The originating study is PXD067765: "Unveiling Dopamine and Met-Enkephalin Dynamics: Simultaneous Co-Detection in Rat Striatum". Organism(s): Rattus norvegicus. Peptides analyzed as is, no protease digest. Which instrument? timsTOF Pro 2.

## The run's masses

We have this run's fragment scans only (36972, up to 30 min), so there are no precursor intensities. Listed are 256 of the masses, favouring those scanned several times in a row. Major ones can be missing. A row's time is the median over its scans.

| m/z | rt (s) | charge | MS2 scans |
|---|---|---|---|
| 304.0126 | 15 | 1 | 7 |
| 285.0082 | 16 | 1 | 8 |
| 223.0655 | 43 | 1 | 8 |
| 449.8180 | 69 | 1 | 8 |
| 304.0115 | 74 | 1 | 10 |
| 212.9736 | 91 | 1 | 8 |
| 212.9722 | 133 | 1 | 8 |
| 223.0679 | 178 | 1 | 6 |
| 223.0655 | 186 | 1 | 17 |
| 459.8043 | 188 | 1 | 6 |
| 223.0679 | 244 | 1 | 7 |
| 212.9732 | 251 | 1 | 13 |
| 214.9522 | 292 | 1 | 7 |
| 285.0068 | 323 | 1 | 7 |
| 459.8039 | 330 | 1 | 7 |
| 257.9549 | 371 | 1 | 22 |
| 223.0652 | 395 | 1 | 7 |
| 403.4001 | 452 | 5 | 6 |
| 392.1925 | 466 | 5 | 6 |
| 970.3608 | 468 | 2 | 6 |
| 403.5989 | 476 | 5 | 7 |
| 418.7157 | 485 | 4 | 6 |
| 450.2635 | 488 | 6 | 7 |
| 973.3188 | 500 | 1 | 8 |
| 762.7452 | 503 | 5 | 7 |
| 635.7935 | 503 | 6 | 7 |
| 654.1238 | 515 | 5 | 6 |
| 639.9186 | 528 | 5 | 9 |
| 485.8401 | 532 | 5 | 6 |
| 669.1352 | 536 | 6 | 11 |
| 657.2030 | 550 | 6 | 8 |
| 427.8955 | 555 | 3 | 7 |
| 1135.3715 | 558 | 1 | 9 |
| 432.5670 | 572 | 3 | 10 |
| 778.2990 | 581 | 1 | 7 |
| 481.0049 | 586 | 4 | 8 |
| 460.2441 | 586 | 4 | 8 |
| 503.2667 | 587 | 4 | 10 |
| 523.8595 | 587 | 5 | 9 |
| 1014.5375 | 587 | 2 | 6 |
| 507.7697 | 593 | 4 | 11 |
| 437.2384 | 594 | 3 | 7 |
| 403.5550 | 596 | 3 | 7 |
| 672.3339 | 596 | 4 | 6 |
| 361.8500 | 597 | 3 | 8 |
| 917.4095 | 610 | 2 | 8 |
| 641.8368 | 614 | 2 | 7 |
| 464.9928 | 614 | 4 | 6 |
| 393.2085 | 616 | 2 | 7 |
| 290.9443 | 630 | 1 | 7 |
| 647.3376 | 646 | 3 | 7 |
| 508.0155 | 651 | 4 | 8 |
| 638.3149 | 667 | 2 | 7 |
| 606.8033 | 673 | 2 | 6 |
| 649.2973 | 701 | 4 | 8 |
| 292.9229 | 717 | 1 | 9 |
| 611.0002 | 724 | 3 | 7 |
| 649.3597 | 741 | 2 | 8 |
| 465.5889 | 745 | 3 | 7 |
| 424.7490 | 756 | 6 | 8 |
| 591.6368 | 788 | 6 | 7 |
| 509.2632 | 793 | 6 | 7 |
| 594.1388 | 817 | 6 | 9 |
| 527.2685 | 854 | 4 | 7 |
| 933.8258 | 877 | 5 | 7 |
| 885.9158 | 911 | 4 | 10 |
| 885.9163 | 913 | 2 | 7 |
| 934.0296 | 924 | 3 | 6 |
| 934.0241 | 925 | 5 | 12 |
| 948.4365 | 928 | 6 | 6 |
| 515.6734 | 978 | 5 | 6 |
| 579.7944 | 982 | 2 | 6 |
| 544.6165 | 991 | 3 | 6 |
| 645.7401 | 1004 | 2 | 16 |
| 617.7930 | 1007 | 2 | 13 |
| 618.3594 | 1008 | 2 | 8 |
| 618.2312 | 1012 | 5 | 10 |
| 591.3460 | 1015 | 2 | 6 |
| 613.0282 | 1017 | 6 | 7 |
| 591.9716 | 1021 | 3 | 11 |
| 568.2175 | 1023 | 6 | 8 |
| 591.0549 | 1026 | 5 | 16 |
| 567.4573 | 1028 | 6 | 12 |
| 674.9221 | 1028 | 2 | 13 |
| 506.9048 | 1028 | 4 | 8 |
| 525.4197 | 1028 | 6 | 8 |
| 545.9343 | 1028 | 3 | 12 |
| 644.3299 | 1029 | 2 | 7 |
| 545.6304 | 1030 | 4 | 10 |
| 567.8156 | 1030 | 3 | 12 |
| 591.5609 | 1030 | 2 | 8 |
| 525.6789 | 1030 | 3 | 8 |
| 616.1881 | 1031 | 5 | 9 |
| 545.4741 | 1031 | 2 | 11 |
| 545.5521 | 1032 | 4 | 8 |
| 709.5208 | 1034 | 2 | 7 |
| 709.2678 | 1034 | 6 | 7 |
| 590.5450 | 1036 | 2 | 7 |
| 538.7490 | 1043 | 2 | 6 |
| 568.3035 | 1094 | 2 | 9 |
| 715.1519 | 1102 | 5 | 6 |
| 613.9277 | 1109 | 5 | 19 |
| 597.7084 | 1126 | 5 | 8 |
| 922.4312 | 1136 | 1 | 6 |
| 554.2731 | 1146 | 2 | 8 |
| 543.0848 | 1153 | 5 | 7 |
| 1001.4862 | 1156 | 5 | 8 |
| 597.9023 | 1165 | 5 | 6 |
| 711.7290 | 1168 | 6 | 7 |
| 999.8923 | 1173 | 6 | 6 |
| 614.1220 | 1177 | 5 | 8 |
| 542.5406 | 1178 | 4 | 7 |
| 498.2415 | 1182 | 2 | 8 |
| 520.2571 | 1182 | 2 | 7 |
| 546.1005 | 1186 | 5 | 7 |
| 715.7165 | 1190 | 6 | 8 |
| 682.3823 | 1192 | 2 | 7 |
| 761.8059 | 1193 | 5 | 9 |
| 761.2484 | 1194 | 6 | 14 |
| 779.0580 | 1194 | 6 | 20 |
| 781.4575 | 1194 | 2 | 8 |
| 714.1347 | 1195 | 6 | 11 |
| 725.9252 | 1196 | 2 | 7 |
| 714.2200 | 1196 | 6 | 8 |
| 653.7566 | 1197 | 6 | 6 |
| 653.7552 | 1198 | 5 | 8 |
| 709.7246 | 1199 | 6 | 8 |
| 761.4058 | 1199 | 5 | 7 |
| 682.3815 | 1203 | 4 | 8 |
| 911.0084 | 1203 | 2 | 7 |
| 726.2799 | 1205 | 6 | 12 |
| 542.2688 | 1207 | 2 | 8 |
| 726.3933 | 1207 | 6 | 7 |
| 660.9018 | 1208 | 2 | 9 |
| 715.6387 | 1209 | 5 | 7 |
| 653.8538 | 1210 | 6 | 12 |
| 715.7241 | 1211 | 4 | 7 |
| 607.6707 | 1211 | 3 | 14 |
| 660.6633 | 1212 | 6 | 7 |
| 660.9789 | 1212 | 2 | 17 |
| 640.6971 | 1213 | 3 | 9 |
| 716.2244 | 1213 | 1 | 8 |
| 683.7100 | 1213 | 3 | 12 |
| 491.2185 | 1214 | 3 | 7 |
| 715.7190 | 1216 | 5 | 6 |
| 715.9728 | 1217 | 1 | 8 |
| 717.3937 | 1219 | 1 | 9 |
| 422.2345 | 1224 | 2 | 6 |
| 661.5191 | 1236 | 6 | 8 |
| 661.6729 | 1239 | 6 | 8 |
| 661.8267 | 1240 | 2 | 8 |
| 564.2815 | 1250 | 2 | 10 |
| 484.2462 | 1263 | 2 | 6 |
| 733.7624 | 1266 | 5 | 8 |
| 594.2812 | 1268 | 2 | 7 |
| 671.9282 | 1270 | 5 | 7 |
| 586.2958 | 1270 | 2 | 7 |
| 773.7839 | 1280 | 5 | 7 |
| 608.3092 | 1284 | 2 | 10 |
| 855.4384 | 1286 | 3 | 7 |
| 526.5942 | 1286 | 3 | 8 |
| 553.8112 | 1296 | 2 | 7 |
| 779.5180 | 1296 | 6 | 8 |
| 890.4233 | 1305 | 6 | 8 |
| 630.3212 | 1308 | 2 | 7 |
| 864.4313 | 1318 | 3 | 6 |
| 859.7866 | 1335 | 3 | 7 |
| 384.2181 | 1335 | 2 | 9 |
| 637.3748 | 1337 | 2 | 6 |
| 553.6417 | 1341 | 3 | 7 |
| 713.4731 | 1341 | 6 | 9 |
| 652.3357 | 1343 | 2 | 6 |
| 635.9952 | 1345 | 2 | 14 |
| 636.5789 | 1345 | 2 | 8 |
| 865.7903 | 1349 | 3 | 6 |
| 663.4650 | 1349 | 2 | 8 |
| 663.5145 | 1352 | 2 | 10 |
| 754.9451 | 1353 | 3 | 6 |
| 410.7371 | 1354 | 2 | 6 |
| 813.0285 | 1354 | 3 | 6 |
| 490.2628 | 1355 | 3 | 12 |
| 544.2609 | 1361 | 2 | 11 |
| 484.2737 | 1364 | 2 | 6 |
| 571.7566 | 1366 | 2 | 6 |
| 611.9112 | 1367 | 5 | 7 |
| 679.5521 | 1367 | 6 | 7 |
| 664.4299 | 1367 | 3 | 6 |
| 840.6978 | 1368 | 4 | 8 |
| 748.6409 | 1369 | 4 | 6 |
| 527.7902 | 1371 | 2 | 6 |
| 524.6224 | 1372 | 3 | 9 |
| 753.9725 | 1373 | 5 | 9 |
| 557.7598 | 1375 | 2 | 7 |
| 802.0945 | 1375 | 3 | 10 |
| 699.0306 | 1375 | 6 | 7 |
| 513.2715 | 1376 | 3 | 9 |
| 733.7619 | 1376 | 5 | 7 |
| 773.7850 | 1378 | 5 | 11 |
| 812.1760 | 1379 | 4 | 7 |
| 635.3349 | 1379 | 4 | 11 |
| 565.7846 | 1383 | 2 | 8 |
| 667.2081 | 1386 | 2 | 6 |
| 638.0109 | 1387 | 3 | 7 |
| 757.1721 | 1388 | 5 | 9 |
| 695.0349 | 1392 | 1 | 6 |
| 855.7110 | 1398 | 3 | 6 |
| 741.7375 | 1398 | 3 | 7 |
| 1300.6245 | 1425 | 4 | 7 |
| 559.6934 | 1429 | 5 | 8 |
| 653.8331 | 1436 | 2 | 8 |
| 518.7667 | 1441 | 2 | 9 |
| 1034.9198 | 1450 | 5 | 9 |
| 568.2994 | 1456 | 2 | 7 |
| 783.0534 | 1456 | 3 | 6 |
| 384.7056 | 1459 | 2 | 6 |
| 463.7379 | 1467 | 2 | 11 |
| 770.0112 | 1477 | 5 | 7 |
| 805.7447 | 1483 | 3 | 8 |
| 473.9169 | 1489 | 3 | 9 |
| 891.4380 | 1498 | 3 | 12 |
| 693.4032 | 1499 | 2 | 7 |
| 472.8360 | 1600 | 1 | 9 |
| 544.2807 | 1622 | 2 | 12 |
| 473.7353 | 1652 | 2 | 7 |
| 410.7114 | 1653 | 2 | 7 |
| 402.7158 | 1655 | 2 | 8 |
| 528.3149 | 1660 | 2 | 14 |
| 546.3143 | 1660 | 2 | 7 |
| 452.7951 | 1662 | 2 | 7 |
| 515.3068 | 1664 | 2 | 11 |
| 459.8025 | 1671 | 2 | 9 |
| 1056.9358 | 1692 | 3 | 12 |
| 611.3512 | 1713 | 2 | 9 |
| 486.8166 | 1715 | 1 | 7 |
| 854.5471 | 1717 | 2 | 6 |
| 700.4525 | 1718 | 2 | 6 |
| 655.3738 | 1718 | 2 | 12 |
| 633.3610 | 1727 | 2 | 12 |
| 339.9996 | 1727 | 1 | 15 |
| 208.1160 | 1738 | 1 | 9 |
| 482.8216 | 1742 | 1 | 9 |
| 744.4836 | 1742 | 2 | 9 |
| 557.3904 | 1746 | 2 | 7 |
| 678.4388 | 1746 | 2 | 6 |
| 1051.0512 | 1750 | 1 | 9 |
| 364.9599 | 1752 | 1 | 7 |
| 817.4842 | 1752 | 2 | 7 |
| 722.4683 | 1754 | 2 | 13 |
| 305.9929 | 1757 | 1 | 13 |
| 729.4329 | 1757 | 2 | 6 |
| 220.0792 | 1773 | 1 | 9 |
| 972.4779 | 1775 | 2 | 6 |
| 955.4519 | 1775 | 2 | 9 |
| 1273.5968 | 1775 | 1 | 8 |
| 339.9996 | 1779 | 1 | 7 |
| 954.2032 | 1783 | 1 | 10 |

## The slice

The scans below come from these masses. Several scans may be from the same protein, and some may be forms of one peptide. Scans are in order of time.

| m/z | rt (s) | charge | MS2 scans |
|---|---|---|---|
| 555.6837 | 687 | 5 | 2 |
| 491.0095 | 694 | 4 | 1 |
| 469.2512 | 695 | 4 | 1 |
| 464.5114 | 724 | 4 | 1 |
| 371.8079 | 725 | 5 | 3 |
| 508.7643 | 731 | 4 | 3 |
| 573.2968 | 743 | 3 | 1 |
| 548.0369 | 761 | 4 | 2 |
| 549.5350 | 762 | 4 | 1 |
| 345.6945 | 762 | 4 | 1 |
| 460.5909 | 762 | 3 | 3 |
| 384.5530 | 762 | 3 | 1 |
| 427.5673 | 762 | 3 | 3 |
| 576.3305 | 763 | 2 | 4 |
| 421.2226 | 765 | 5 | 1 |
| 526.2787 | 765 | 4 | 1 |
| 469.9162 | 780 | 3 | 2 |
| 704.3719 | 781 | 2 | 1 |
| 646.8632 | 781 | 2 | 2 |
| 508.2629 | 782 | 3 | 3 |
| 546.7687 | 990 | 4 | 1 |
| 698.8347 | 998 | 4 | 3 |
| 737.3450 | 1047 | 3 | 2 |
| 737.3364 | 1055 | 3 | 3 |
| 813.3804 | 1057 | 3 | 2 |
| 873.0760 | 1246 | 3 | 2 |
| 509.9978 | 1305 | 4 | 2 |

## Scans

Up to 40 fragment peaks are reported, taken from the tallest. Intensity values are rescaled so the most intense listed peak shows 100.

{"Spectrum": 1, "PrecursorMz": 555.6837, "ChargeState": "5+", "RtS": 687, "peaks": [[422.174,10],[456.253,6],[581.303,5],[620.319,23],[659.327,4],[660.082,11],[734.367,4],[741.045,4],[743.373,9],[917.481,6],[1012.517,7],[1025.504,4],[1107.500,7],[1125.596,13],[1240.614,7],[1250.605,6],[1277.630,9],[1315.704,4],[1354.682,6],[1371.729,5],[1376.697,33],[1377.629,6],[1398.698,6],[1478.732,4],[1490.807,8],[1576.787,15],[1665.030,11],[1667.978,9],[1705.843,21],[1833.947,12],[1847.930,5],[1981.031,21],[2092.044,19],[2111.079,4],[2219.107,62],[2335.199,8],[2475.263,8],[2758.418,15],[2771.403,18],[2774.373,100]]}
Proposed peptide: HNSTPKEFKESLHNNPANRRTTPV (probable)
Source protein: Voltage-dependent calcium channel gamma-3 subunit (Cacng3, Q8VHX0)
Fragment ions: 1125.596 y10; 620.319 y11^2; 1376.697 y12; 1576.787 y14; 1705.843 y15; 1833.947 y16; 917.481 y16^2; 1981.031 y17; 2335.199 y20; 1398.698 b12; 2092.044 y18-18; 422.174 b4-18; 2774.373 p; 456.253 int RTTP

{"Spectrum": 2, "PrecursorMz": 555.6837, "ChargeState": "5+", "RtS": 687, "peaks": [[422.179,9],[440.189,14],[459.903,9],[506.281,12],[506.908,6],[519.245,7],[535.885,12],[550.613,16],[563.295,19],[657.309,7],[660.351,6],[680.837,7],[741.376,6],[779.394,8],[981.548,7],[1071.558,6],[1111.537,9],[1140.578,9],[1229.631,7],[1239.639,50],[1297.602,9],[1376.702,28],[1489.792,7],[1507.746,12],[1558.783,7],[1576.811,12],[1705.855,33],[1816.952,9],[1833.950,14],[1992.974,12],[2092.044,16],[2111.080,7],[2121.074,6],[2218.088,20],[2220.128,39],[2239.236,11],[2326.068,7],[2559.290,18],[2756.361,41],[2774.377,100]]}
Same precursor as scan 1 and at about the same time. The peaks in common include scan 1's y12, y14, y15 and y16.
Proposed peptide: HNSTPKEFKESLHNNPANRRTTPV (probable)
Source protein: Voltage-dependent calcium channel gamma-3 subunit (Cacng3, Q8VHX0)
Fragment ions: 506.281 y9^2; 563.295 y10^2; 1239.639 y11; 1376.702 y12; 1489.792 y13; 1576.811 y14; 1705.855 y15; 1833.950 y16; 440.189 b4; 550.613 b14^3; 1558.783 y14-18; 1816.952 y16-17; 2092.044 y18-18; 2220.128 y19-18; 422.179 b4-18; 2774.377 p

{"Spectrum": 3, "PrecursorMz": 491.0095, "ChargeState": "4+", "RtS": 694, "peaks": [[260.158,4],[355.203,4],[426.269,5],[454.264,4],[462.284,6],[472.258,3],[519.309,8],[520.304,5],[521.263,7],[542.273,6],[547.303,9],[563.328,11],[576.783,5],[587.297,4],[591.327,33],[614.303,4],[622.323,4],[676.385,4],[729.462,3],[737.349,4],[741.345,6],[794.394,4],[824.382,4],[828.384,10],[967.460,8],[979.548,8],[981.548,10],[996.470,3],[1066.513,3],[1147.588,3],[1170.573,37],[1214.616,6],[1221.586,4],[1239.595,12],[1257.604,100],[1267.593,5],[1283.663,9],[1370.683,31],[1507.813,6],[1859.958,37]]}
Proposed peptide: TPRVHISSVRSGYSTARS (confident)
Source protein: Neurofilament light polypeptide (Nefl, P19527)
Fragment ions: 521.263 y5; 741.345 y7; 828.384 y8; 542.273 y10^2; 1170.573 y11; 1257.604 y12; 1370.683 y13; 1859.958 y17; 355.203 b3; 454.264 b4; 591.327 b5; 967.460 y9-17; 1066.513 y10-17; 576.783 y11-18^2; 1239.595 y12-18; 563.328 a5

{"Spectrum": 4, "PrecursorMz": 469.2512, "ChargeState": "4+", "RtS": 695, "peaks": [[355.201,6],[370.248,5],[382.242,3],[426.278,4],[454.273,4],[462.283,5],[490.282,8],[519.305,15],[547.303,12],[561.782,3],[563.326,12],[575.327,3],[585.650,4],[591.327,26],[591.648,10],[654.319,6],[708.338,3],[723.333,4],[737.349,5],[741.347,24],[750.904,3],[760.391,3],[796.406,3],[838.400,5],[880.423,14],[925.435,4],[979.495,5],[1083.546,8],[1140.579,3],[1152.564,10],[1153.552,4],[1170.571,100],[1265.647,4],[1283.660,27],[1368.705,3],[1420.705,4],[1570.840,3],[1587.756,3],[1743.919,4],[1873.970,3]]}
Compared with scan 3, this peptide measures about 87.03 Da lighter. Shared peaks include that scan's b3, b4 and b5. Moved by the same mass: scan 3's y7 to 654.319 (y6 here), y8 to 741.347 (y7 here), y11 to 1083.546 (y10 here), y12 to 1170.571 (y11 here), y13 to 1283.660 (y12 here).
Proposed peptide: TPRVHISSVRSGYSTAR (confident)
Source protein: Neurofilament light polypeptide (Nefl, P19527)
Fragment ions: 654.319 y6; 741.347 y7; 1083.546 y10; 1170.571 y11; 1283.660 y12; 1420.705 y13; 760.391 y14^2; 591.648 y16^3; 355.201 b3; 454.273 b4; 591.327 b5; 723.333 y7-18; 880.423 y8-17; 979.495 y9-17; 1152.564 y11-18; 1153.552 y11-17; 1265.647 y12-18; 426.278 a4; 563.326 a5; 1873.970 p; 490.282 int PRVH

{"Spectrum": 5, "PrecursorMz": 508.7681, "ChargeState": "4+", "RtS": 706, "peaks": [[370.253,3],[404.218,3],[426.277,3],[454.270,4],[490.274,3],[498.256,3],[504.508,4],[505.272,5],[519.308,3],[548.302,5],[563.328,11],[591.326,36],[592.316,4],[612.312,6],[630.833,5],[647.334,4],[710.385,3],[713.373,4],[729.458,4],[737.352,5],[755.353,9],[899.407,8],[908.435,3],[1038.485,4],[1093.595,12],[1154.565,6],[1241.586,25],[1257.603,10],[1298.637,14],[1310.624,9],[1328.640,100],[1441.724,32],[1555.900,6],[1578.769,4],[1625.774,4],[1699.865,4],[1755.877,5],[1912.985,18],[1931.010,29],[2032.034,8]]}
Against scan 3, the neutral mass is about 71.03 Da heavier. Shared peaks include that scan's b4 and b5. Moved by the same mass: that scan's y8 to 899.407 (y9 here), y11 to 1241.586 (y12 here), y12 to 1328.640 (y13 here), y13 to 1441.724 (y14 here), y17 to 1931.010 (y18 here).
Proposed peptide: TPRVHISSVRSGYSTARSA (confident)
Source protein: Neurofilament light polypeptide (Nefl, P19527)
Fragment ions: 404.218 y4; 505.272 y5; 755.353 y7; 899.407 y9; 1154.565 y11; 1241.586 y12; 1328.640 y13; 1441.724 y14; 1578.769 y15; 1931.010 y18; 454.270 b4; 591.326 b5; 1699.865 b16; 737.352 y7-18; 1038.485 y10-17; 612.312 y12-18^2; 1310.624 y13-18; 1912.985 y18-18; 630.833 b12-17^2; 426.277 a4; 563.328 a5; 504.508 p-17^4; 2032.034 p; 490.274 int PRVH

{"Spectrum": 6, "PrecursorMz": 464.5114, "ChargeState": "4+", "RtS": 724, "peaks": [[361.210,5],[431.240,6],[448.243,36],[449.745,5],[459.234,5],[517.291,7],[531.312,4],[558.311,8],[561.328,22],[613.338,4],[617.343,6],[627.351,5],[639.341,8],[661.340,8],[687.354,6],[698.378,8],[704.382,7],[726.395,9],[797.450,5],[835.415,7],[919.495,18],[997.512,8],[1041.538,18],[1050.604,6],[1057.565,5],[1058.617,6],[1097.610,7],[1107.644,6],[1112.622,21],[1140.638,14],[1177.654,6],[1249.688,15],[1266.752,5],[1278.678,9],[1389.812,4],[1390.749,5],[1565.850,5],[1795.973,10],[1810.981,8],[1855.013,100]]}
Proposed peptide: RRYVETPRVHISSVR (confident)
Source protein: Neurofilament light polypeptide (Nefl, P19527)
Fragment ions: 361.210 y3; 448.243 y4; 561.328 y5; 698.378 y6; 797.450 y7; 1050.604 y9; 704.382 b5; 517.291 y9-17^2; 459.234 b3-17; 558.311 b4-17; 687.354 b5-17; 1041.538 b8-17; 1140.638 b9-17; 639.341 b10-17^2; 1389.812 b11-18; 1390.749 b11-17; 1855.013 p

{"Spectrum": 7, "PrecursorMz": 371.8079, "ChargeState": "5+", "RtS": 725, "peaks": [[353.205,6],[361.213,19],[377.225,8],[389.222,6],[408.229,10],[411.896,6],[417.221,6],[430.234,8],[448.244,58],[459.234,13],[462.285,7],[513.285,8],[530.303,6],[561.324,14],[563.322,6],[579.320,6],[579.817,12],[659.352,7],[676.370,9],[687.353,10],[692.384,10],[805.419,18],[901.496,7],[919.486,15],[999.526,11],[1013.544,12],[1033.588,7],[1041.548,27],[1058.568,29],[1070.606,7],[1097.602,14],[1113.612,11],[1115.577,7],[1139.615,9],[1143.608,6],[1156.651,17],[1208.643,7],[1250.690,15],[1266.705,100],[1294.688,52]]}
Same neutral mass as scan 6, at another charge and at about the same time. Shared peaks include that scan's y3, y4 and y5.
Proposed peptide: RRYVETPRVHISSVR (probable)
Source protein: Neurofilament light polypeptide (Nefl, P19527)
Fragment ions: 361.213 y3; 448.244 y4; 561.324 y5; 805.419 b6; 1058.568 b8; 579.320 b9^2; 1294.688 b10; 430.234 y4-18; 459.234 b3-17; 1041.548 b8-17; 1139.615 b9-18; 1266.705 a10

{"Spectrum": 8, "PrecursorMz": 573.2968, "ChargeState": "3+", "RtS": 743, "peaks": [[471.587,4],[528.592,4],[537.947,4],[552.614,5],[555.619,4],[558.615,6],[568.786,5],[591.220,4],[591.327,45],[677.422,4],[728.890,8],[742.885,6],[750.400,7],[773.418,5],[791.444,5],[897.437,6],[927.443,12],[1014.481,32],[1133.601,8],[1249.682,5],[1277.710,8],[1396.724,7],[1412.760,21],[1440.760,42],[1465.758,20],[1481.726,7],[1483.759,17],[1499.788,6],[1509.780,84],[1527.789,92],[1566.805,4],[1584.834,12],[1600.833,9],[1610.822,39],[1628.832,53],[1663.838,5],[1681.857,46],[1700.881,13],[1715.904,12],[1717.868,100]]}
Compared with scan 4, the neutral mass is about 156.11 Da lighter. The peaks in common include that scan's b5. Shifted by that mass: that scan's y10 to 927.443 (y9 here), y11 to 1014.481 (y10 here).
Proposed peptide: TPRVHISSVRSGYSTA (probable)
Source protein: Neurofilament light polypeptide (Nefl, P19527)
Fragment ions: 927.443 y9; 1014.481 y10; 591.327 b5; 791.444 b7; 1277.710 b12; 1440.760 b13; 1527.789 b14; 1628.832 b15; 1509.780 b14-18; 1610.822 b15-18; 1412.760 a13; 1499.788 a14; 1600.833 a15; 1717.868 p

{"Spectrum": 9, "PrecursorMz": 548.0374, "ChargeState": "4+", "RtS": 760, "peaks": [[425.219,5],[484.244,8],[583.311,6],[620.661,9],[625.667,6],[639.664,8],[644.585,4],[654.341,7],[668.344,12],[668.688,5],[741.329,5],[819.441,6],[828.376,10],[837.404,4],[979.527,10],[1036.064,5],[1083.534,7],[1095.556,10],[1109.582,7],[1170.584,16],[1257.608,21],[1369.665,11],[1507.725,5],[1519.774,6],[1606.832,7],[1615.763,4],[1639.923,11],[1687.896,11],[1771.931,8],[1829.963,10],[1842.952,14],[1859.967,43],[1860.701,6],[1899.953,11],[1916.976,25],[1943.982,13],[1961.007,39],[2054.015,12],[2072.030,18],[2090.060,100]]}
Relative to scan 3, the neutral mass is about 228.11 Da heavier. The peaks in common include that scan's y8, y11, y12 and y17. Shifted by that mass: scan 3's b3 to 583.311 (b5 here), b5 to 819.441 (b7 here).
Proposed peptide: VETPRVHISSVRSGYSTARS (confident)
Source protein: Neurofilament light polypeptide (Nefl, P19527)
Fragment ions: 828.376 y8; 1083.534 y10; 1170.584 y11; 1257.608 y12; 1507.725 y14; 1606.832 y15; 1859.967 y17; 620.661 y17^3; 1961.007 y18; 654.341 y18^3; 2090.060 y19; 583.311 b5; 819.441 b7; 1842.952 y17-17; 1943.982 y18-17; 2072.030 y19-18; 484.244 int ETPR

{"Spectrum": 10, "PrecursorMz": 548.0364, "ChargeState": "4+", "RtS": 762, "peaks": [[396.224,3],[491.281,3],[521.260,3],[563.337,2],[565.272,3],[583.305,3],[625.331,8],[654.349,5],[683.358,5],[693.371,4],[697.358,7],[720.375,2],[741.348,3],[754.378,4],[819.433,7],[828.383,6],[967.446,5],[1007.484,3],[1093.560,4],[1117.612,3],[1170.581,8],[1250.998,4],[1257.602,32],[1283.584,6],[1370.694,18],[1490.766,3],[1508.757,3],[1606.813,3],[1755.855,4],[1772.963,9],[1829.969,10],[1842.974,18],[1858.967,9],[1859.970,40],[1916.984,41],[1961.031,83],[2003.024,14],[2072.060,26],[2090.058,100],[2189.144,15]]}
The same precursor as scan 9 and at about the same time. The peaks in common include scan 9's y8, y11, y12, y15, y17, y18, y18^3 and y19.
Proposed peptide: VETPRVHISSVRSGYSTARS (confident)
Source protein: Neurofilament light polypeptide (Nefl, P19527)
Fragment ions: 521.260 y5; 741.348 y7; 828.383 y8; 1170.581 y11; 1257.602 y12; 1370.694 y13; 754.378 y14^2; 1606.813 y15; 1859.970 y17; 1961.031 y18; 654.349 y18^3; 2090.058 y19; 697.358 y19^3; 583.305 b5; 819.433 b7; 1755.855 b16; 967.446 y9-17; 1842.974 y17-17; 2072.060 y19-18; 2189.144 p

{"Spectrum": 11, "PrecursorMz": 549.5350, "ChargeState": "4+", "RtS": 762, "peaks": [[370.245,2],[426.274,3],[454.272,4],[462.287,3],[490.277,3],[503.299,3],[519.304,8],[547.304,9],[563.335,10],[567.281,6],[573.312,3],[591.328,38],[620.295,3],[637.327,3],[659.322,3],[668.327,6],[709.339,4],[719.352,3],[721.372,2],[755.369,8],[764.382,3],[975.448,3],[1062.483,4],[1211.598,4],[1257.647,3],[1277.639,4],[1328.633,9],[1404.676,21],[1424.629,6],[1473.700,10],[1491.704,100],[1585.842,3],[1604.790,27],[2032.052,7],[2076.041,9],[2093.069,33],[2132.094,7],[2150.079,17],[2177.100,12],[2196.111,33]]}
Against scan 5, this peptide measures about 163.07 Da heavier. Shared peaks include that scan's b4 and b5. Moved by the same mass: that scan's y4 to 567.281 (y5 here), y5 to 668.327 (y6 here), y9 to 1062.483 (y10 here), y12 to 1404.676 (y13 here), y13 to 1491.704 (y14 here).
Proposed peptide: TPRVHISSVRSGYSTARSAY (confident)
Source protein: Neurofilament light polypeptide (Nefl, P19527)
Fragment ions: 567.281 y5; 668.327 y6; 755.369 y7; 975.448 y9; 1062.483 y10; 659.322 y12^2; 1404.676 y13; 1491.704 y14; 1604.790 y15; 454.272 b4; 591.328 b5; 764.382 b14^2; 1473.700 y14-18; 2076.041 y19-18; 573.312 b5-18; 426.274 a4; 563.335 a5; 490.277 int PRVH

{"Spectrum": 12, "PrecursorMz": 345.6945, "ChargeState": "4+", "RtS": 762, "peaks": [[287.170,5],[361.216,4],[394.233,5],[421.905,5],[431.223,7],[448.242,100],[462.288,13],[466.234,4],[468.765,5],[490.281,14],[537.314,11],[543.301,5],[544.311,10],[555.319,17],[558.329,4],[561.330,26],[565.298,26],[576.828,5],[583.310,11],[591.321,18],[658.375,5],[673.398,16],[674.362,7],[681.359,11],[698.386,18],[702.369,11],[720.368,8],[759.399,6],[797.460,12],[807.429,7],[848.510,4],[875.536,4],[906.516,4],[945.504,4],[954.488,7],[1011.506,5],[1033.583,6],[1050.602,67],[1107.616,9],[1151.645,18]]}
Relative to scan 7, the neutral mass is about 475.25 Da lighter. Shared peaks include that scan's y3, y4 and y5. Shifted by that mass: that scan's b8 to 583.310 (b5 here).
Proposed peptide: VETPRVHISSVR (confident)
Source protein: Neurofilament light polypeptide (Nefl, P19527)
Fragment ions: 361.216 y3; 448.242 y4; 561.330 y5; 698.386 y6; 797.460 y7; 1050.602 y9; 1151.645 y10; 583.310 b5; 431.223 y4-17; 544.311 y5-17; 681.359 y6-17; 468.765 y8-17^2; 1033.583 y9-17; 565.298 b5-18; 555.319 a5; 490.281 int PRVH

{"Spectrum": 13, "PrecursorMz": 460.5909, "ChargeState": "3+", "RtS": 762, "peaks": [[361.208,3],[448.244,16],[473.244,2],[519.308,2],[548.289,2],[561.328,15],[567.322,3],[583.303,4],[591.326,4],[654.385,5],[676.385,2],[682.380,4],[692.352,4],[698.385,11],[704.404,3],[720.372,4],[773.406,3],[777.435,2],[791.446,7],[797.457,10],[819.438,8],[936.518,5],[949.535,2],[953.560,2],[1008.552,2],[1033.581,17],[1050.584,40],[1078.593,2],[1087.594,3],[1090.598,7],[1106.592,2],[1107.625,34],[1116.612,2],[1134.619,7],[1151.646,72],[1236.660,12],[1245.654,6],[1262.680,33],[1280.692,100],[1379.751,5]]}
The same neutral mass as scan 12, in a different charge state and at about the same time. The peaks in common include scan 12's b5, y3, y4, y5, y6, y7, y9 and y10.
Proposed peptide: VETPRVHISSVR (confident)
Source protein: Neurofilament light polypeptide (Nefl, P19527)
Fragment ions: 361.208 y3; 448.244 y4; 561.328 y5; 698.385 y6; 797.457 y7; 953.560 y8; 1050.584 y9; 1151.646 y10; 1280.692 y11; 583.303 b5; 682.380 b6; 819.438 b7; 1106.592 b10; 936.518 y8-17; 1033.581 y9-17; 1134.619 y10-17; 567.322 y10-18^2; 1262.680 y11-18; 654.385 a6; 791.446 a7; 1078.593 a10; 1379.751 p

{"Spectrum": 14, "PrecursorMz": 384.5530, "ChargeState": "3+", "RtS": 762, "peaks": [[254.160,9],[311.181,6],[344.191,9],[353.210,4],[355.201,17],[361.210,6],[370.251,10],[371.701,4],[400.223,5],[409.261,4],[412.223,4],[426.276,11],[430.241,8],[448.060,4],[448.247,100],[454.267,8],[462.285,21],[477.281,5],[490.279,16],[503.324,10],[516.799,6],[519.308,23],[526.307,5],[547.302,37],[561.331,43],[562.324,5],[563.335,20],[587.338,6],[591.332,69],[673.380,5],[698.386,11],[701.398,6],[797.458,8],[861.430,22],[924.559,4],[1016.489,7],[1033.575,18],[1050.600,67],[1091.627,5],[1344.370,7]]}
Against scan 12, the neutral mass is about 228.11 Da lighter. The peaks in common include that scan's y3, y4, y5, y6, y7 and y9. Moved by the same mass: that scan's b5 to 355.201 (b3 here).
Proposed peptide: TPRVHISSVR (confident)
Source protein: Neurofilament light polypeptide (Nefl, P19527)
Fragment ions: 361.210 y3; 448.247 y4; 561.331 y5; 698.386 y6; 797.458 y7; 477.281 y8^2; 1050.600 y9; 355.201 b3; 454.267 b4; 591.332 b5; 344.191 y3-17; 430.241 y4-18; 1033.575 y9-17; 516.799 y9-18^2; 861.430 b8-17; 426.276 a4; 563.335 a5; 254.160 int PR; 490.279 int PRVH

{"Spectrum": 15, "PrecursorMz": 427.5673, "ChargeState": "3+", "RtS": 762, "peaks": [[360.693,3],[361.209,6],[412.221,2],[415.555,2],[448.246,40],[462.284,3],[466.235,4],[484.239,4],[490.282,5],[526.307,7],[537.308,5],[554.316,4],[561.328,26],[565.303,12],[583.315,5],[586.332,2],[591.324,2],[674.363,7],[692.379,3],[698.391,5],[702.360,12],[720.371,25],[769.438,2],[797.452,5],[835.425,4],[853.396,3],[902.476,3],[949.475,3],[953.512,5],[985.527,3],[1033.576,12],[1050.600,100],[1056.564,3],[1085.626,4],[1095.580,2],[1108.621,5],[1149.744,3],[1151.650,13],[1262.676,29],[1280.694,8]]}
Compared with scan 12, the neutral mass is about 99.07 Da lighter. The peaks in common include that scan's y3, y4, y5, y6, y7, y9 and y10. Moved by the same mass: that scan's b5 to 484.239 (b4 here).
Proposed peptide: ETPRVHISSVR (confident)
Source protein: Neurofilament light polypeptide (Nefl, P19527)
Fragment ions: 361.209 y3; 448.246 y4; 561.328 y5; 698.391 y6; 797.452 y7; 1050.600 y9; 1151.650 y10; 484.239 b4; 583.315 b5; 720.371 b6; 360.693 b6^2; 1033.576 y9-17; 466.235 b4-18; 565.303 b5-18; 702.360 b6-18; 902.476 b8-18; 692.379 a6; 1280.694 p; 490.282 int PRVH

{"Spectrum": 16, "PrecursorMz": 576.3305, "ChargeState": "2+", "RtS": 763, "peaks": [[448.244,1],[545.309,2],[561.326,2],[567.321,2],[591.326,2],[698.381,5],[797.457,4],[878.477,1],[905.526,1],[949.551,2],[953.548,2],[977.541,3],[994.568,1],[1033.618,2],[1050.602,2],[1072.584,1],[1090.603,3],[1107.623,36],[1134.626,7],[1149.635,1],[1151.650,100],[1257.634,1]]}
The same neutral mass as scan 14, in a different charge state and at about the same time. Shared peaks include that scan's b5, y4, y5, y6, y7 and y9.
Proposed peptide: TPRVHISSVR (probable)
Source protein: Neurofilament light polypeptide (Nefl, P19527)
Fragment ions: 448.244 y4; 561.326 y5; 698.381 y6; 797.457 y7; 953.548 y8; 1050.602 y9; 591.326 b5; 878.477 b8; 977.541 b9; 949.551 a9; 567.321 p-18^2; 1151.650 p

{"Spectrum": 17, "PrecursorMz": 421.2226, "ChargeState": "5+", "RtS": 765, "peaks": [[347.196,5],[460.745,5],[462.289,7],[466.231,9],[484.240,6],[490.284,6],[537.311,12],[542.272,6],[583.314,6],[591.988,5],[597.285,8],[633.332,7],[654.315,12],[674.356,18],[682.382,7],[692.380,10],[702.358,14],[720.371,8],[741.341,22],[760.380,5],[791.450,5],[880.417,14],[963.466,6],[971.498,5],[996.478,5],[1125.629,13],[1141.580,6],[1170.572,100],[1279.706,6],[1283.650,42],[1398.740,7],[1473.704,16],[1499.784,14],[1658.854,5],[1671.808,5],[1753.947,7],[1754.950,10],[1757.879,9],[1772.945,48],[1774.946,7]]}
Relative to scan 10, the neutral mass is about 87.04 Da lighter. Shared peaks include that scan's b5. Moved by the same mass: scan 10's y7 to 654.315 (y6 here), y8 to 741.341 (y7 here), y12 to 1170.572 (y11 here), y13 to 1283.650 (y12 here), y17 to 1772.945 (y16 here).
Proposed peptide: VETPRVHISSVRSGYSTAR (confident)
Source protein: Neurofilament light polypeptide (Nefl, P19527)
Fragment ions: 347.196 y3; 597.285 y5; 654.315 y6; 741.341 y7; 996.478 y9; 542.272 y10^2; 1170.572 y11; 1283.650 y12; 760.380 y14^2; 1772.945 y16; 583.314 b5; 682.382 b6; 880.417 y8-17; 633.332 y12-18^2; 702.358 y13-17^2; 1658.854 y15-17; 1754.950 y16-18; 484.240 int ETPR; 490.284 int PRVH

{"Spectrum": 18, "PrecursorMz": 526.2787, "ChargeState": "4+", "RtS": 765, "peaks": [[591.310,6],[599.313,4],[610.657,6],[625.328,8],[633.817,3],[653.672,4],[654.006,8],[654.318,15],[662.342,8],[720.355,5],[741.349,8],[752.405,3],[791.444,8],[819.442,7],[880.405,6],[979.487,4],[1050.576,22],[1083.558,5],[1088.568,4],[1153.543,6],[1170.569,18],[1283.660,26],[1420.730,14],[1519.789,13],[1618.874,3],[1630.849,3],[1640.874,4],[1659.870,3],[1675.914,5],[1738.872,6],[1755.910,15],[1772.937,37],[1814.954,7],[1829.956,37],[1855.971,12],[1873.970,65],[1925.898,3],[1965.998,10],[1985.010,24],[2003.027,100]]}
The same neutral mass as scan 17, at another charge and at about the same time. The peaks in common include scan 17's y6, y7, y11, y12 and y16.
Proposed peptide: VETPRVHISSVRSGYSTAR (confident)
Source protein: Neurofilament light polypeptide (Nefl, P19527)
Fragment ions: 654.318 y6; 741.349 y7; 1083.558 y10; 1170.569 y11; 1283.660 y12; 1420.730 y13; 1519.789 y14; 1675.914 y15; 1772.937 y16; 1873.970 y17; 625.328 y17^3; 2003.027 y18; 819.442 b7; 1755.910 b16; 880.405 y8-17; 979.487 y9-17; 1153.543 y11-17; 633.817 y12-17^2; 1855.971 y17-18; 1985.010 y18-18; 1088.568 b10-18; 1738.872 b16-17; 791.444 a7

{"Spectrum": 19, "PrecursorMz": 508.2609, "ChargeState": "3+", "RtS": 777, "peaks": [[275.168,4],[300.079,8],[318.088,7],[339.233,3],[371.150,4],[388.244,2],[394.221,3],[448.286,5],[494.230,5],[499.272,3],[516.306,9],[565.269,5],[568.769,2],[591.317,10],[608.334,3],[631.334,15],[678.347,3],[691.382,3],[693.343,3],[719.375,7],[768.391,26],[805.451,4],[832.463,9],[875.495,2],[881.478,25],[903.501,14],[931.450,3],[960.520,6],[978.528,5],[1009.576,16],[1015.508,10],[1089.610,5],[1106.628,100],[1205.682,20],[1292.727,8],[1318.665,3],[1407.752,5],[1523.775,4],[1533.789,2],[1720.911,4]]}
Proposed peptide: DDSVPKLHDQLAGK (confident)
Source protein: Phosphatidylethanolamine-binding protein 1 (Pebp1, P31044)
Fragment ions: 275.168 y3; 388.244 y4; 516.306 y5; 631.334 y6; 768.391 y7; 881.478 y8; 1009.576 y9; 1106.628 y10; 1205.682 y11; 1292.727 y12; 1407.752 y13; 318.088 b3; 499.272 y5-17; 1089.610 y10-17; 300.079 b3-18; 339.233 int PKL; 494.230 int LHDQ; 591.317 int PKLHD; 719.375 int PKLHDQ

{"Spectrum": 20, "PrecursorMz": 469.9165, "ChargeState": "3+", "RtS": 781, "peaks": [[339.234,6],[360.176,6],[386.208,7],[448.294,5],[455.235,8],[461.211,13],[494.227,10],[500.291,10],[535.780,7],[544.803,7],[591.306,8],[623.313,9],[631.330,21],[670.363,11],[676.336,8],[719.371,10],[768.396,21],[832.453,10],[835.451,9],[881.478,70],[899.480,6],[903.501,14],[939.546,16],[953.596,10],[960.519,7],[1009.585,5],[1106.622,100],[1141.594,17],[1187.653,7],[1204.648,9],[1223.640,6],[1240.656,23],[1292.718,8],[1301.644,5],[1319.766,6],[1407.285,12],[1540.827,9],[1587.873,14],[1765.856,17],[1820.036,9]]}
Relative to scan 19, this peptide measures about 115.03 Da lighter. Recurring here: scan 19's y6, y7, y8, y9, y10 and y12.
Proposed peptide: DSVPKLHDQLAGK (confident)
Source protein: Phosphatidylethanolamine-binding protein 1 (Pebp1, P31044)
Fragment ions: 631.330 y6; 768.396 y7; 881.478 y8; 1009.585 y9; 1106.622 y10; 1292.718 y12; 1204.648 b11; 544.803 y10-18^2; 1187.653 y11-18; 339.234 int PKL; 494.227 int LHDQ; 719.371 int PKLHDQ

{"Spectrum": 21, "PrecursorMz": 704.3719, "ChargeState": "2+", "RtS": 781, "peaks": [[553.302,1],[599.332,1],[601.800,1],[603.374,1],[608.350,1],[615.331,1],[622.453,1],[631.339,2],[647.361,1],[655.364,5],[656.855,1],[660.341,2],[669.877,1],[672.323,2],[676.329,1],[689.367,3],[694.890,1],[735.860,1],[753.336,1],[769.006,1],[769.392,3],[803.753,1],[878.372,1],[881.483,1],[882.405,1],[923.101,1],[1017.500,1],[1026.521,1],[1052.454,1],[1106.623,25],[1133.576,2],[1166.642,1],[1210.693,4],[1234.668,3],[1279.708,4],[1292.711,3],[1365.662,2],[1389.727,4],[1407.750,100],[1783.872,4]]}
Same neutral mass as scan 20, in a different charge state and at about the same time. Shared peaks include that scan's y6, y8, y10 and y12.
Proposed peptide: DSVPKLHDQLAGK (confident)
Source protein: Phosphatidylethanolamine-binding protein 1 (Pebp1, P31044)
Fragment ions: 631.339 y6; 881.483 y8; 1106.623 y10; 603.374 y11^2; 1292.711 y12; 1133.576 b10; 1407.750 p

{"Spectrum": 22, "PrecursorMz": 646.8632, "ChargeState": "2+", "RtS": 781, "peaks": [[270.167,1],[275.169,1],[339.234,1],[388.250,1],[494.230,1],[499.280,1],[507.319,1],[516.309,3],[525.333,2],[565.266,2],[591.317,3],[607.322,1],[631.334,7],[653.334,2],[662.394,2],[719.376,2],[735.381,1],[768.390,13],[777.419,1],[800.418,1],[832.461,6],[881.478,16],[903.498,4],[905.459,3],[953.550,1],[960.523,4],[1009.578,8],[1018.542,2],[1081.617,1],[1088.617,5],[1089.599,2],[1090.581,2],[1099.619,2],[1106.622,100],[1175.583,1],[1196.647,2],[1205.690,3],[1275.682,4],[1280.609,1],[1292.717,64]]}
Compared with scan 20, this peptide measures about 115.02 Da lighter. Shared peaks include scan 20's y6, y7, y8, y9 and y10.
Proposed peptide: SVPKLHDQLAGK (confident)
Source protein: Phosphatidylethanolamine-binding protein 1 (Pebp1, P31044)
Fragment ions: 275.169 y3; 388.250 y4; 516.309 y5; 631.334 y6; 768.390 y7; 881.478 y8; 1009.578 y9; 1106.622 y10; 1205.690 y11; 525.333 b5; 662.394 b6; 777.419 b7; 1089.599 b10; 499.280 y5-17; 1088.617 y10-18; 507.319 b5-18; 1292.717 p; 339.234 int PKL; 494.230 int LHDQ; 591.317 int PKLHD; 719.376 int PKLHDQ

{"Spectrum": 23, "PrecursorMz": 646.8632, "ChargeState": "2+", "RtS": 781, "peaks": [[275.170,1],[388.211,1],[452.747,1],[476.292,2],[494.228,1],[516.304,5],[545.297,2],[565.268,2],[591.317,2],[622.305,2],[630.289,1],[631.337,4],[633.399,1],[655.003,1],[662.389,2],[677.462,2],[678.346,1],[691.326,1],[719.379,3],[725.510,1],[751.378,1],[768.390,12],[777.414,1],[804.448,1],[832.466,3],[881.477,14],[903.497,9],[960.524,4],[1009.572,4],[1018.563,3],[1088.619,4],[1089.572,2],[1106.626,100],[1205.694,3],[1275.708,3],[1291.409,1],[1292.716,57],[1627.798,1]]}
The same precursor as scan 22 and at about the same time. Recurring here: that scan's y3, y5, y6, y7, y8, y9, y10 and y11.
Proposed peptide: SVPKLHDQLAGK (confident)
Source protein: Phosphatidylethanolamine-binding protein 1 (Pebp1, P31044)
Fragment ions: 275.170 y3; 516.304 y5; 631.337 y6; 768.390 y7; 881.477 y8; 1009.572 y9; 1106.626 y10; 1205.694 y11; 662.389 b6; 777.414 b7; 1018.563 b9; 545.297 b10^2; 751.378 y7-17; 1088.619 y10-18; 1292.716 p; 476.292 int PKLH; 494.228 int LHDQ; 591.317 int PKLHD; 719.379 int PKLHDQ

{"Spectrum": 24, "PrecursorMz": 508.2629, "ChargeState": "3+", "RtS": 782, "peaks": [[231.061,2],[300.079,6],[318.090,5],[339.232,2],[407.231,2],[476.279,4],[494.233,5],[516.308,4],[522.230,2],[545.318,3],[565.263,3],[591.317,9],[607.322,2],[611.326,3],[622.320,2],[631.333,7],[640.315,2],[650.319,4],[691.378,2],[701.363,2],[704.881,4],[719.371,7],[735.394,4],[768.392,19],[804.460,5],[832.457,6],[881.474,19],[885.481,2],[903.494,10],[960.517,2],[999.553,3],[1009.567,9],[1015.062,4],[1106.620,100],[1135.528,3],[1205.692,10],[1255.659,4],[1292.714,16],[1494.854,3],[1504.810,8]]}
The same precursor as scan 19 and at about the same time. Recurring here: scan 19's y5, y6, y7, y8, y9, y10, y11 and y12.
Proposed peptide: DDSVPKLHDQLAGK (confident)
Source protein: Phosphatidylethanolamine-binding protein 1 (Pebp1, P31044)
Fragment ions: 516.308 y5; 631.333 y6; 768.392 y7; 881.474 y8; 1009.567 y9; 1106.620 y10; 1205.692 y11; 1292.714 y12; 231.061 b2; 318.090 b3; 1135.528 b10; 300.079 b3-18; 339.232 int PKL; 494.233 int LHDQ; 591.317 int PKLHD; 719.371 int PKLHDQ

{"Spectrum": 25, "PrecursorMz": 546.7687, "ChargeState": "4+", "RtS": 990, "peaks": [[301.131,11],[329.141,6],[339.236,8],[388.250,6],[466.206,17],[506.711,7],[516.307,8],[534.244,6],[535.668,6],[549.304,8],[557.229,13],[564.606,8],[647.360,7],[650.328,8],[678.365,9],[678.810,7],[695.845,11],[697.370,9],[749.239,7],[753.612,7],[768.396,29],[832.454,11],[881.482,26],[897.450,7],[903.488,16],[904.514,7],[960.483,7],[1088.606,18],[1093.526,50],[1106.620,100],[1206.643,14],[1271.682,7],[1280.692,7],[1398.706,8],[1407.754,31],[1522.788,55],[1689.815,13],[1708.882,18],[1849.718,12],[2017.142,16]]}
Against scan 24, this peptide measures about 661.28 Da heavier. Recurring here: scan 24's y5, y7, y8 and y10.
Proposed peptide: FQAEWDDSVPKLHDQLAGK (probable)
Source protein: Phosphatidylethanolamine-binding protein 1 (Pebp1, P31044)
Fragment ions: 388.250 y4; 516.307 y5; 768.396 y7; 881.482 y8; 1106.620 y10; 1407.754 y13; 1522.788 y14; 1708.882 y15; 1088.606 y10-18; 695.845 y13-17^2; 1398.706 b12-18; 329.141 int QAE; 339.236 int PKL

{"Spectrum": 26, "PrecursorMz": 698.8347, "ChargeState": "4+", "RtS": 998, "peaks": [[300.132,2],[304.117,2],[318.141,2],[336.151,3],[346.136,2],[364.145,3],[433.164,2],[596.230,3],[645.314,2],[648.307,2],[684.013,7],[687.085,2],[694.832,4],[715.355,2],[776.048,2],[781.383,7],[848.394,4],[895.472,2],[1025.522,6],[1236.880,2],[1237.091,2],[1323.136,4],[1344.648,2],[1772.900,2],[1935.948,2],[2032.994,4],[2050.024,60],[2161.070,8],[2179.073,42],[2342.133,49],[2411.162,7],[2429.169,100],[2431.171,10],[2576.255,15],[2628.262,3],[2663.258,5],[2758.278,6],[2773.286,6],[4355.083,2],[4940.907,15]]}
Proposed peptide: [+42.0106]-SSFSYEPYFSTSYKRRYVETPR (probable)
Source protein: Neurofilament light polypeptide (Nefl, P19527)
Fragment ions: 895.472 y14^2; 2050.024 y16; 1025.522 y16^2; 684.013 y16^3; 2179.073 y17; 2342.133 y18; 781.383 y18^3; 2429.169 y19; 2576.255 y20; 2663.258 y21; 364.145 b3; 1772.900 y14-17; 1935.948 y15-17; 2032.994 y16-17; 2161.070 y17-18; 2411.162 y19-18; 1323.136 y21-18^2; 346.136 b3-18; 433.164 b4-18; 596.230 b5-18; 336.151 a3

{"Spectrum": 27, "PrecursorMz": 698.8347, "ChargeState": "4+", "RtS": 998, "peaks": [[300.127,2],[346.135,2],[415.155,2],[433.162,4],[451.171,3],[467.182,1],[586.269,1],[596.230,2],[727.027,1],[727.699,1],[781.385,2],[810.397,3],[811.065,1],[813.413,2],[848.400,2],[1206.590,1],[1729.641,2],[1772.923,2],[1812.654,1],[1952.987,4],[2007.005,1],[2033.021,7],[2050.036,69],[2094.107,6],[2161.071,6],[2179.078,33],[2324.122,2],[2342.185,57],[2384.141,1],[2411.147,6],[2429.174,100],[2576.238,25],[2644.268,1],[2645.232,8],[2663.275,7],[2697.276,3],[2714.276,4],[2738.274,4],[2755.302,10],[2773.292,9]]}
Same precursor as scan 26 and at about the same time. Shared peaks include that scan's y16, y17, y18^3, y19, y20 and y21.
Proposed peptide: [+42.0106]-SSFSYEPYFSTSYKRRYVETPR (probable)
Source protein: Neurofilament light polypeptide (Nefl, P19527)
Fragment ions: 1952.987 y15; 2050.036 y16; 2179.078 y17; 727.027 y17^3; 781.385 y18^3; 2429.174 y19; 810.397 y19^3; 2576.238 y20; 2663.275 y21; 813.413 y13-17^2; 2033.021 y16-17; 2161.071 y17-18; 2324.122 y18-18; 2411.147 y19-18; 346.135 b3-18; 596.230 b5-18

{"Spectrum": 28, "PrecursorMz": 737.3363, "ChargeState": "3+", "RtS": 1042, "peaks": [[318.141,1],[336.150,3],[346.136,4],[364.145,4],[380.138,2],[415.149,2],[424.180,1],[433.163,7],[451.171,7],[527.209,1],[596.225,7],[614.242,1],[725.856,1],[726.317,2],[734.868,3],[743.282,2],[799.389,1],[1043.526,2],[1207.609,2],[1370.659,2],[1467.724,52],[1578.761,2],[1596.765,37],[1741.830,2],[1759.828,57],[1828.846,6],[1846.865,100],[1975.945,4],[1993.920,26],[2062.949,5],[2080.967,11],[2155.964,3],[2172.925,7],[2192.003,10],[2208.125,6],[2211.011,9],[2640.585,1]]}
Relative to scan 26, this peptide measures about 582.32 Da lighter. Recurring here: that scan's b3. Shifted by that mass: scan 26's y16 to 1467.724 (y11 here), y17 to 1596.765 (y12 here), y18 to 1759.828 (y13 here), y19 to 1846.865 (y14 here), y20 to 1993.920 (y15 here).
Proposed peptide: [+42.0106]-SSFSYEPYFSTSYKRRY (confident)
Source protein: Neurofilament light polypeptide (Nefl, P19527)
Fragment ions: 1207.609 y9; 1370.659 y10; 1467.724 y11; 1596.765 y12; 1759.828 y13; 1846.865 y14; 1993.920 y15; 2080.967 y16; 364.145 b3; 451.171 b4; 614.242 b5; 743.282 b6; 1043.526 y8-17; 725.856 y11-17^2; 1578.761 y12-18; 1741.830 y13-18; 1828.846 y14-18; 1975.945 y15-18; 2062.949 y16-18; 346.136 b3-18; 433.163 b4-18; 596.225 b5-18; 336.150 a3; 380.138 int SYE; 527.209 int FSYE

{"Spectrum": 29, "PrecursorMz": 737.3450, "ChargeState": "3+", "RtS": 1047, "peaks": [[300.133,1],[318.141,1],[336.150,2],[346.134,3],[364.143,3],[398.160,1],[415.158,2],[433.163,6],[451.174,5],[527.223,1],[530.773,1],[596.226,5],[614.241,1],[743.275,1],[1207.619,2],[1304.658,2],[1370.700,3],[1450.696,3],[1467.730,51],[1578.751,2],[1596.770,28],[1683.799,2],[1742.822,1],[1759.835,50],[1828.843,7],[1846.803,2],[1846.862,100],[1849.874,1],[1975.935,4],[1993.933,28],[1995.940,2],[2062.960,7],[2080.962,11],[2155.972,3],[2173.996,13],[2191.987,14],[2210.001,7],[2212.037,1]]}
Same precursor as scan 28 and at about the same time. Shared peaks include that scan's b6, y9, y11, y12, y13, y14, y15 and y16.
Proposed peptide: [+42.0106]-SSFSYEPYFSTSYKRRY (confident)
Source protein: Neurofilament light polypeptide (Nefl, P19527)
Fragment ions: 530.773 y8^2; 1207.619 y9; 1467.730 y11; 1596.770 y12; 1759.835 y13; 1846.862 y14; 1993.933 y15; 2080.962 y16; 364.143 b3; 451.174 b4; 614.241 b5; 743.275 b6; 1450.696 y11-17; 1578.751 y12-18; 1742.822 y13-17; 1828.843 y14-18; 1975.935 y15-18; 2062.960 y16-18; 346.134 b3-18; 433.163 b4-18; 596.226 b5-18; 336.150 a3; 2210.001 p

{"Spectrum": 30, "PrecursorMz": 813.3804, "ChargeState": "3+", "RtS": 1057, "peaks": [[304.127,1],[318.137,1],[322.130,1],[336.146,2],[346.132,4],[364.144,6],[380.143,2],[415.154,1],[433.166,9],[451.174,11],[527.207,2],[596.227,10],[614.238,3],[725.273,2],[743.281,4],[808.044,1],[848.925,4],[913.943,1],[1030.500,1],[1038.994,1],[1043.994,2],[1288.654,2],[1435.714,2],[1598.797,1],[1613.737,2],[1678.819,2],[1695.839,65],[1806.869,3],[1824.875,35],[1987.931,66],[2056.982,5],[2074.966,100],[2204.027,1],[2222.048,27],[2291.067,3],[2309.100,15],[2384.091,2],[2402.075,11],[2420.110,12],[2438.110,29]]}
Against scan 29, this peptide measures about 228.11 Da heavier. Recurring here: that scan's b3, b4, b5 and b6. Shifted by that mass: scan 29's y9 to 1435.714 (y11 here), y11 to 1695.839 (y13 here), y12 to 1824.875 (y14 here), y13 to 1987.931 (y15 here), y14 to 2074.966 (y16 here).
Proposed peptide: [+42.0106]-SSFSYEPYFSTSYKRRYVE (confident)
Source protein: Neurofilament light polypeptide (Nefl, P19527)
Fragment ions: 1288.654 y10; 1435.714 y11; 1598.797 y12; 1695.839 y13; 1824.875 y14; 1987.931 y15; 2074.966 y16; 2222.048 y17; 2309.100 y18; 364.144 b3; 451.174 b4; 614.238 b5; 743.281 b6; 2291.067 b18; 1678.819 y13-17; 1806.869 y14-18; 2056.982 y16-18; 2204.027 y17-18; 346.132 b3-18; 433.166 b4-18; 596.227 b5-18; 725.273 b6-18; 336.146 a3; 2438.110 p; 380.143 int SYE; 527.207 int FSYE

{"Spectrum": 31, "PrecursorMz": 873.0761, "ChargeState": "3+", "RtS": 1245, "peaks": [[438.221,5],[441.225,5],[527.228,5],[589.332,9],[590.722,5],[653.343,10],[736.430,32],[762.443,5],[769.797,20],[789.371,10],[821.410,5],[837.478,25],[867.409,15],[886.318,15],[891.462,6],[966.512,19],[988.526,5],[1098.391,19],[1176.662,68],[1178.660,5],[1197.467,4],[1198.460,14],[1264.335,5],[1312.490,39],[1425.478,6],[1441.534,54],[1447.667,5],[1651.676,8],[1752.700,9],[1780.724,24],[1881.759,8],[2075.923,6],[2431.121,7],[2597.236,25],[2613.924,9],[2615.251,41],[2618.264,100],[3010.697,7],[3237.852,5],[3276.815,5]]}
Proposed peptide: LM[+15.9949]EHEDDPDVDEPLETPLSHILG (probable)
Source protein: UBX domain-containing protein 1 (Ubxn1, Q499N6)
Fragment ions: 736.430 y7; 837.478 y8; 966.512 y9; 1176.662 y11; 527.228 b4; 886.318 b7; 1098.391 b9; 1197.467 b10; 1312.490 b11; 1441.534 b12; 769.797 b13^2; 1651.676 b14; 1780.724 b15; 1881.759 b16; 1752.700 a15; 441.225 int PLET

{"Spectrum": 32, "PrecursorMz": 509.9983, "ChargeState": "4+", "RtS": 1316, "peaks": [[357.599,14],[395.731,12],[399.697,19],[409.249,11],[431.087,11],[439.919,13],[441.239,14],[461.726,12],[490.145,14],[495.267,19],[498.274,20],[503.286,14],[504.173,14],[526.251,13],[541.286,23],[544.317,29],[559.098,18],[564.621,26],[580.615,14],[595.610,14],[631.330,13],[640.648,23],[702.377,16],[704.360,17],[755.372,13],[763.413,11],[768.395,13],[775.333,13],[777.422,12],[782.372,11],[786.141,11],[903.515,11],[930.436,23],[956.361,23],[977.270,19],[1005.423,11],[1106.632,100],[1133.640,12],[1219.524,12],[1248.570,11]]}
Compared with scan 24, the neutral mass is about 514.20 Da heavier. Recurring here: scan 24's y6, y7 and y10.
Proposed peptide: QAEWDDSVPKLHDQLAGK (probable)
Source protein: Phosphatidylethanolamine-binding protein 1 (Pebp1, P31044)
Fragment ions: 631.330 y6; 768.395 y7; 441.239 y8^2; 1106.632 y10; 704.360 y13^2; 504.173 int WDDS

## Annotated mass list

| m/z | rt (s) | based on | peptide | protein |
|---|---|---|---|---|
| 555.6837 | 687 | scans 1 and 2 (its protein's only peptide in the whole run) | HNSTPKEFKESLHNNPANRRTTPV | Cacng3 (rests on one peptide) |
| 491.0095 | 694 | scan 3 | TPRVHISSVRSGYSTARS | Nefl |
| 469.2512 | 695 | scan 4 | TPRVHISSVRSGYSTAR | Nefl |
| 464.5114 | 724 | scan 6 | RRYVETPRVHISSVR | Nefl |
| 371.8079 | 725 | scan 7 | RRYVETPRVHISSVR | Nefl |
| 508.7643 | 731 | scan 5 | TPRVHISSVRSGYSTARSA | Nefl |
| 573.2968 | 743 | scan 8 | TPRVHISSVRSGYSTA | Nefl |
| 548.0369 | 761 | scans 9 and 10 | VETPRVHISSVRSGYSTARS | Nefl |
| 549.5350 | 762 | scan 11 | TPRVHISSVRSGYSTARSAY | Nefl |
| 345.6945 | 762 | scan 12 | VETPRVHISSVR | Nefl |
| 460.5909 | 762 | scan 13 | VETPRVHISSVR | Nefl |
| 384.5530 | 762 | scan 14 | TPRVHISSVR | Nefl |
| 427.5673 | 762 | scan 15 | ETPRVHISSVR | Nefl |
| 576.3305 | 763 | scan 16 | TPRVHISSVR | Nefl |
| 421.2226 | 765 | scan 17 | VETPRVHISSVRSGYSTAR | Nefl |
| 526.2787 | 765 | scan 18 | VETPRVHISSVRSGYSTAR | Nefl |
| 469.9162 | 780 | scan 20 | DSVPKLHDQLAGK | Pebp1 |
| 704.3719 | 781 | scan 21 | DSVPKLHDQLAGK | Pebp1 |
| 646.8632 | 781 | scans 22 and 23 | SVPKLHDQLAGK | Pebp1 |
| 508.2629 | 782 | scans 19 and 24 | DDSVPKLHDQLAGK | Pebp1 |
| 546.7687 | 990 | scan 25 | FQAEWDDSVPKLHDQLAGK | Pebp1 |
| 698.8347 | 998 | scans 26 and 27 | [+42.0106]-SSFSYEPYFSTSYKRRYVETPR | Nefl |
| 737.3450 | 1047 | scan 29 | [+42.0106]-SSFSYEPYFSTSYKRRY | Nefl |
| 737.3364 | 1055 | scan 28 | [+42.0106]-SSFSYEPYFSTSYKRRY | Nefl |
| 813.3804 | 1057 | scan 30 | [+42.0106]-SSFSYEPYFSTSYKRRYVE | Nefl |
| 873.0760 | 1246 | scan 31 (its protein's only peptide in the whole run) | LM[+15.9949]EHEDDPDVDEPLETPLSHILG | Ubxn1 (rests on one peptide) |
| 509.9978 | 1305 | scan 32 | QAEWDDSVPKLHDQLAGK | Pebp1 |

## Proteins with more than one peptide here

- Scans 3, 4, 5, 6, 7, 8, 9, 10, 11, 12, 13, 14, 15, 16, 17, 18, 26, 27, 28, 29 and 30: 14 peptides of Neurofilament light polypeptide (Nefl, P19527). These scans cover residues 2-40 of its 542 residues.
- Scans 19, 20, 21, 22, 23, 24, 25 and 32: 5 peptides of Phosphatidylethanolamine-binding protein 1 (Pebp1, P31044). These scans cover residues 169-187 of its 187 residues.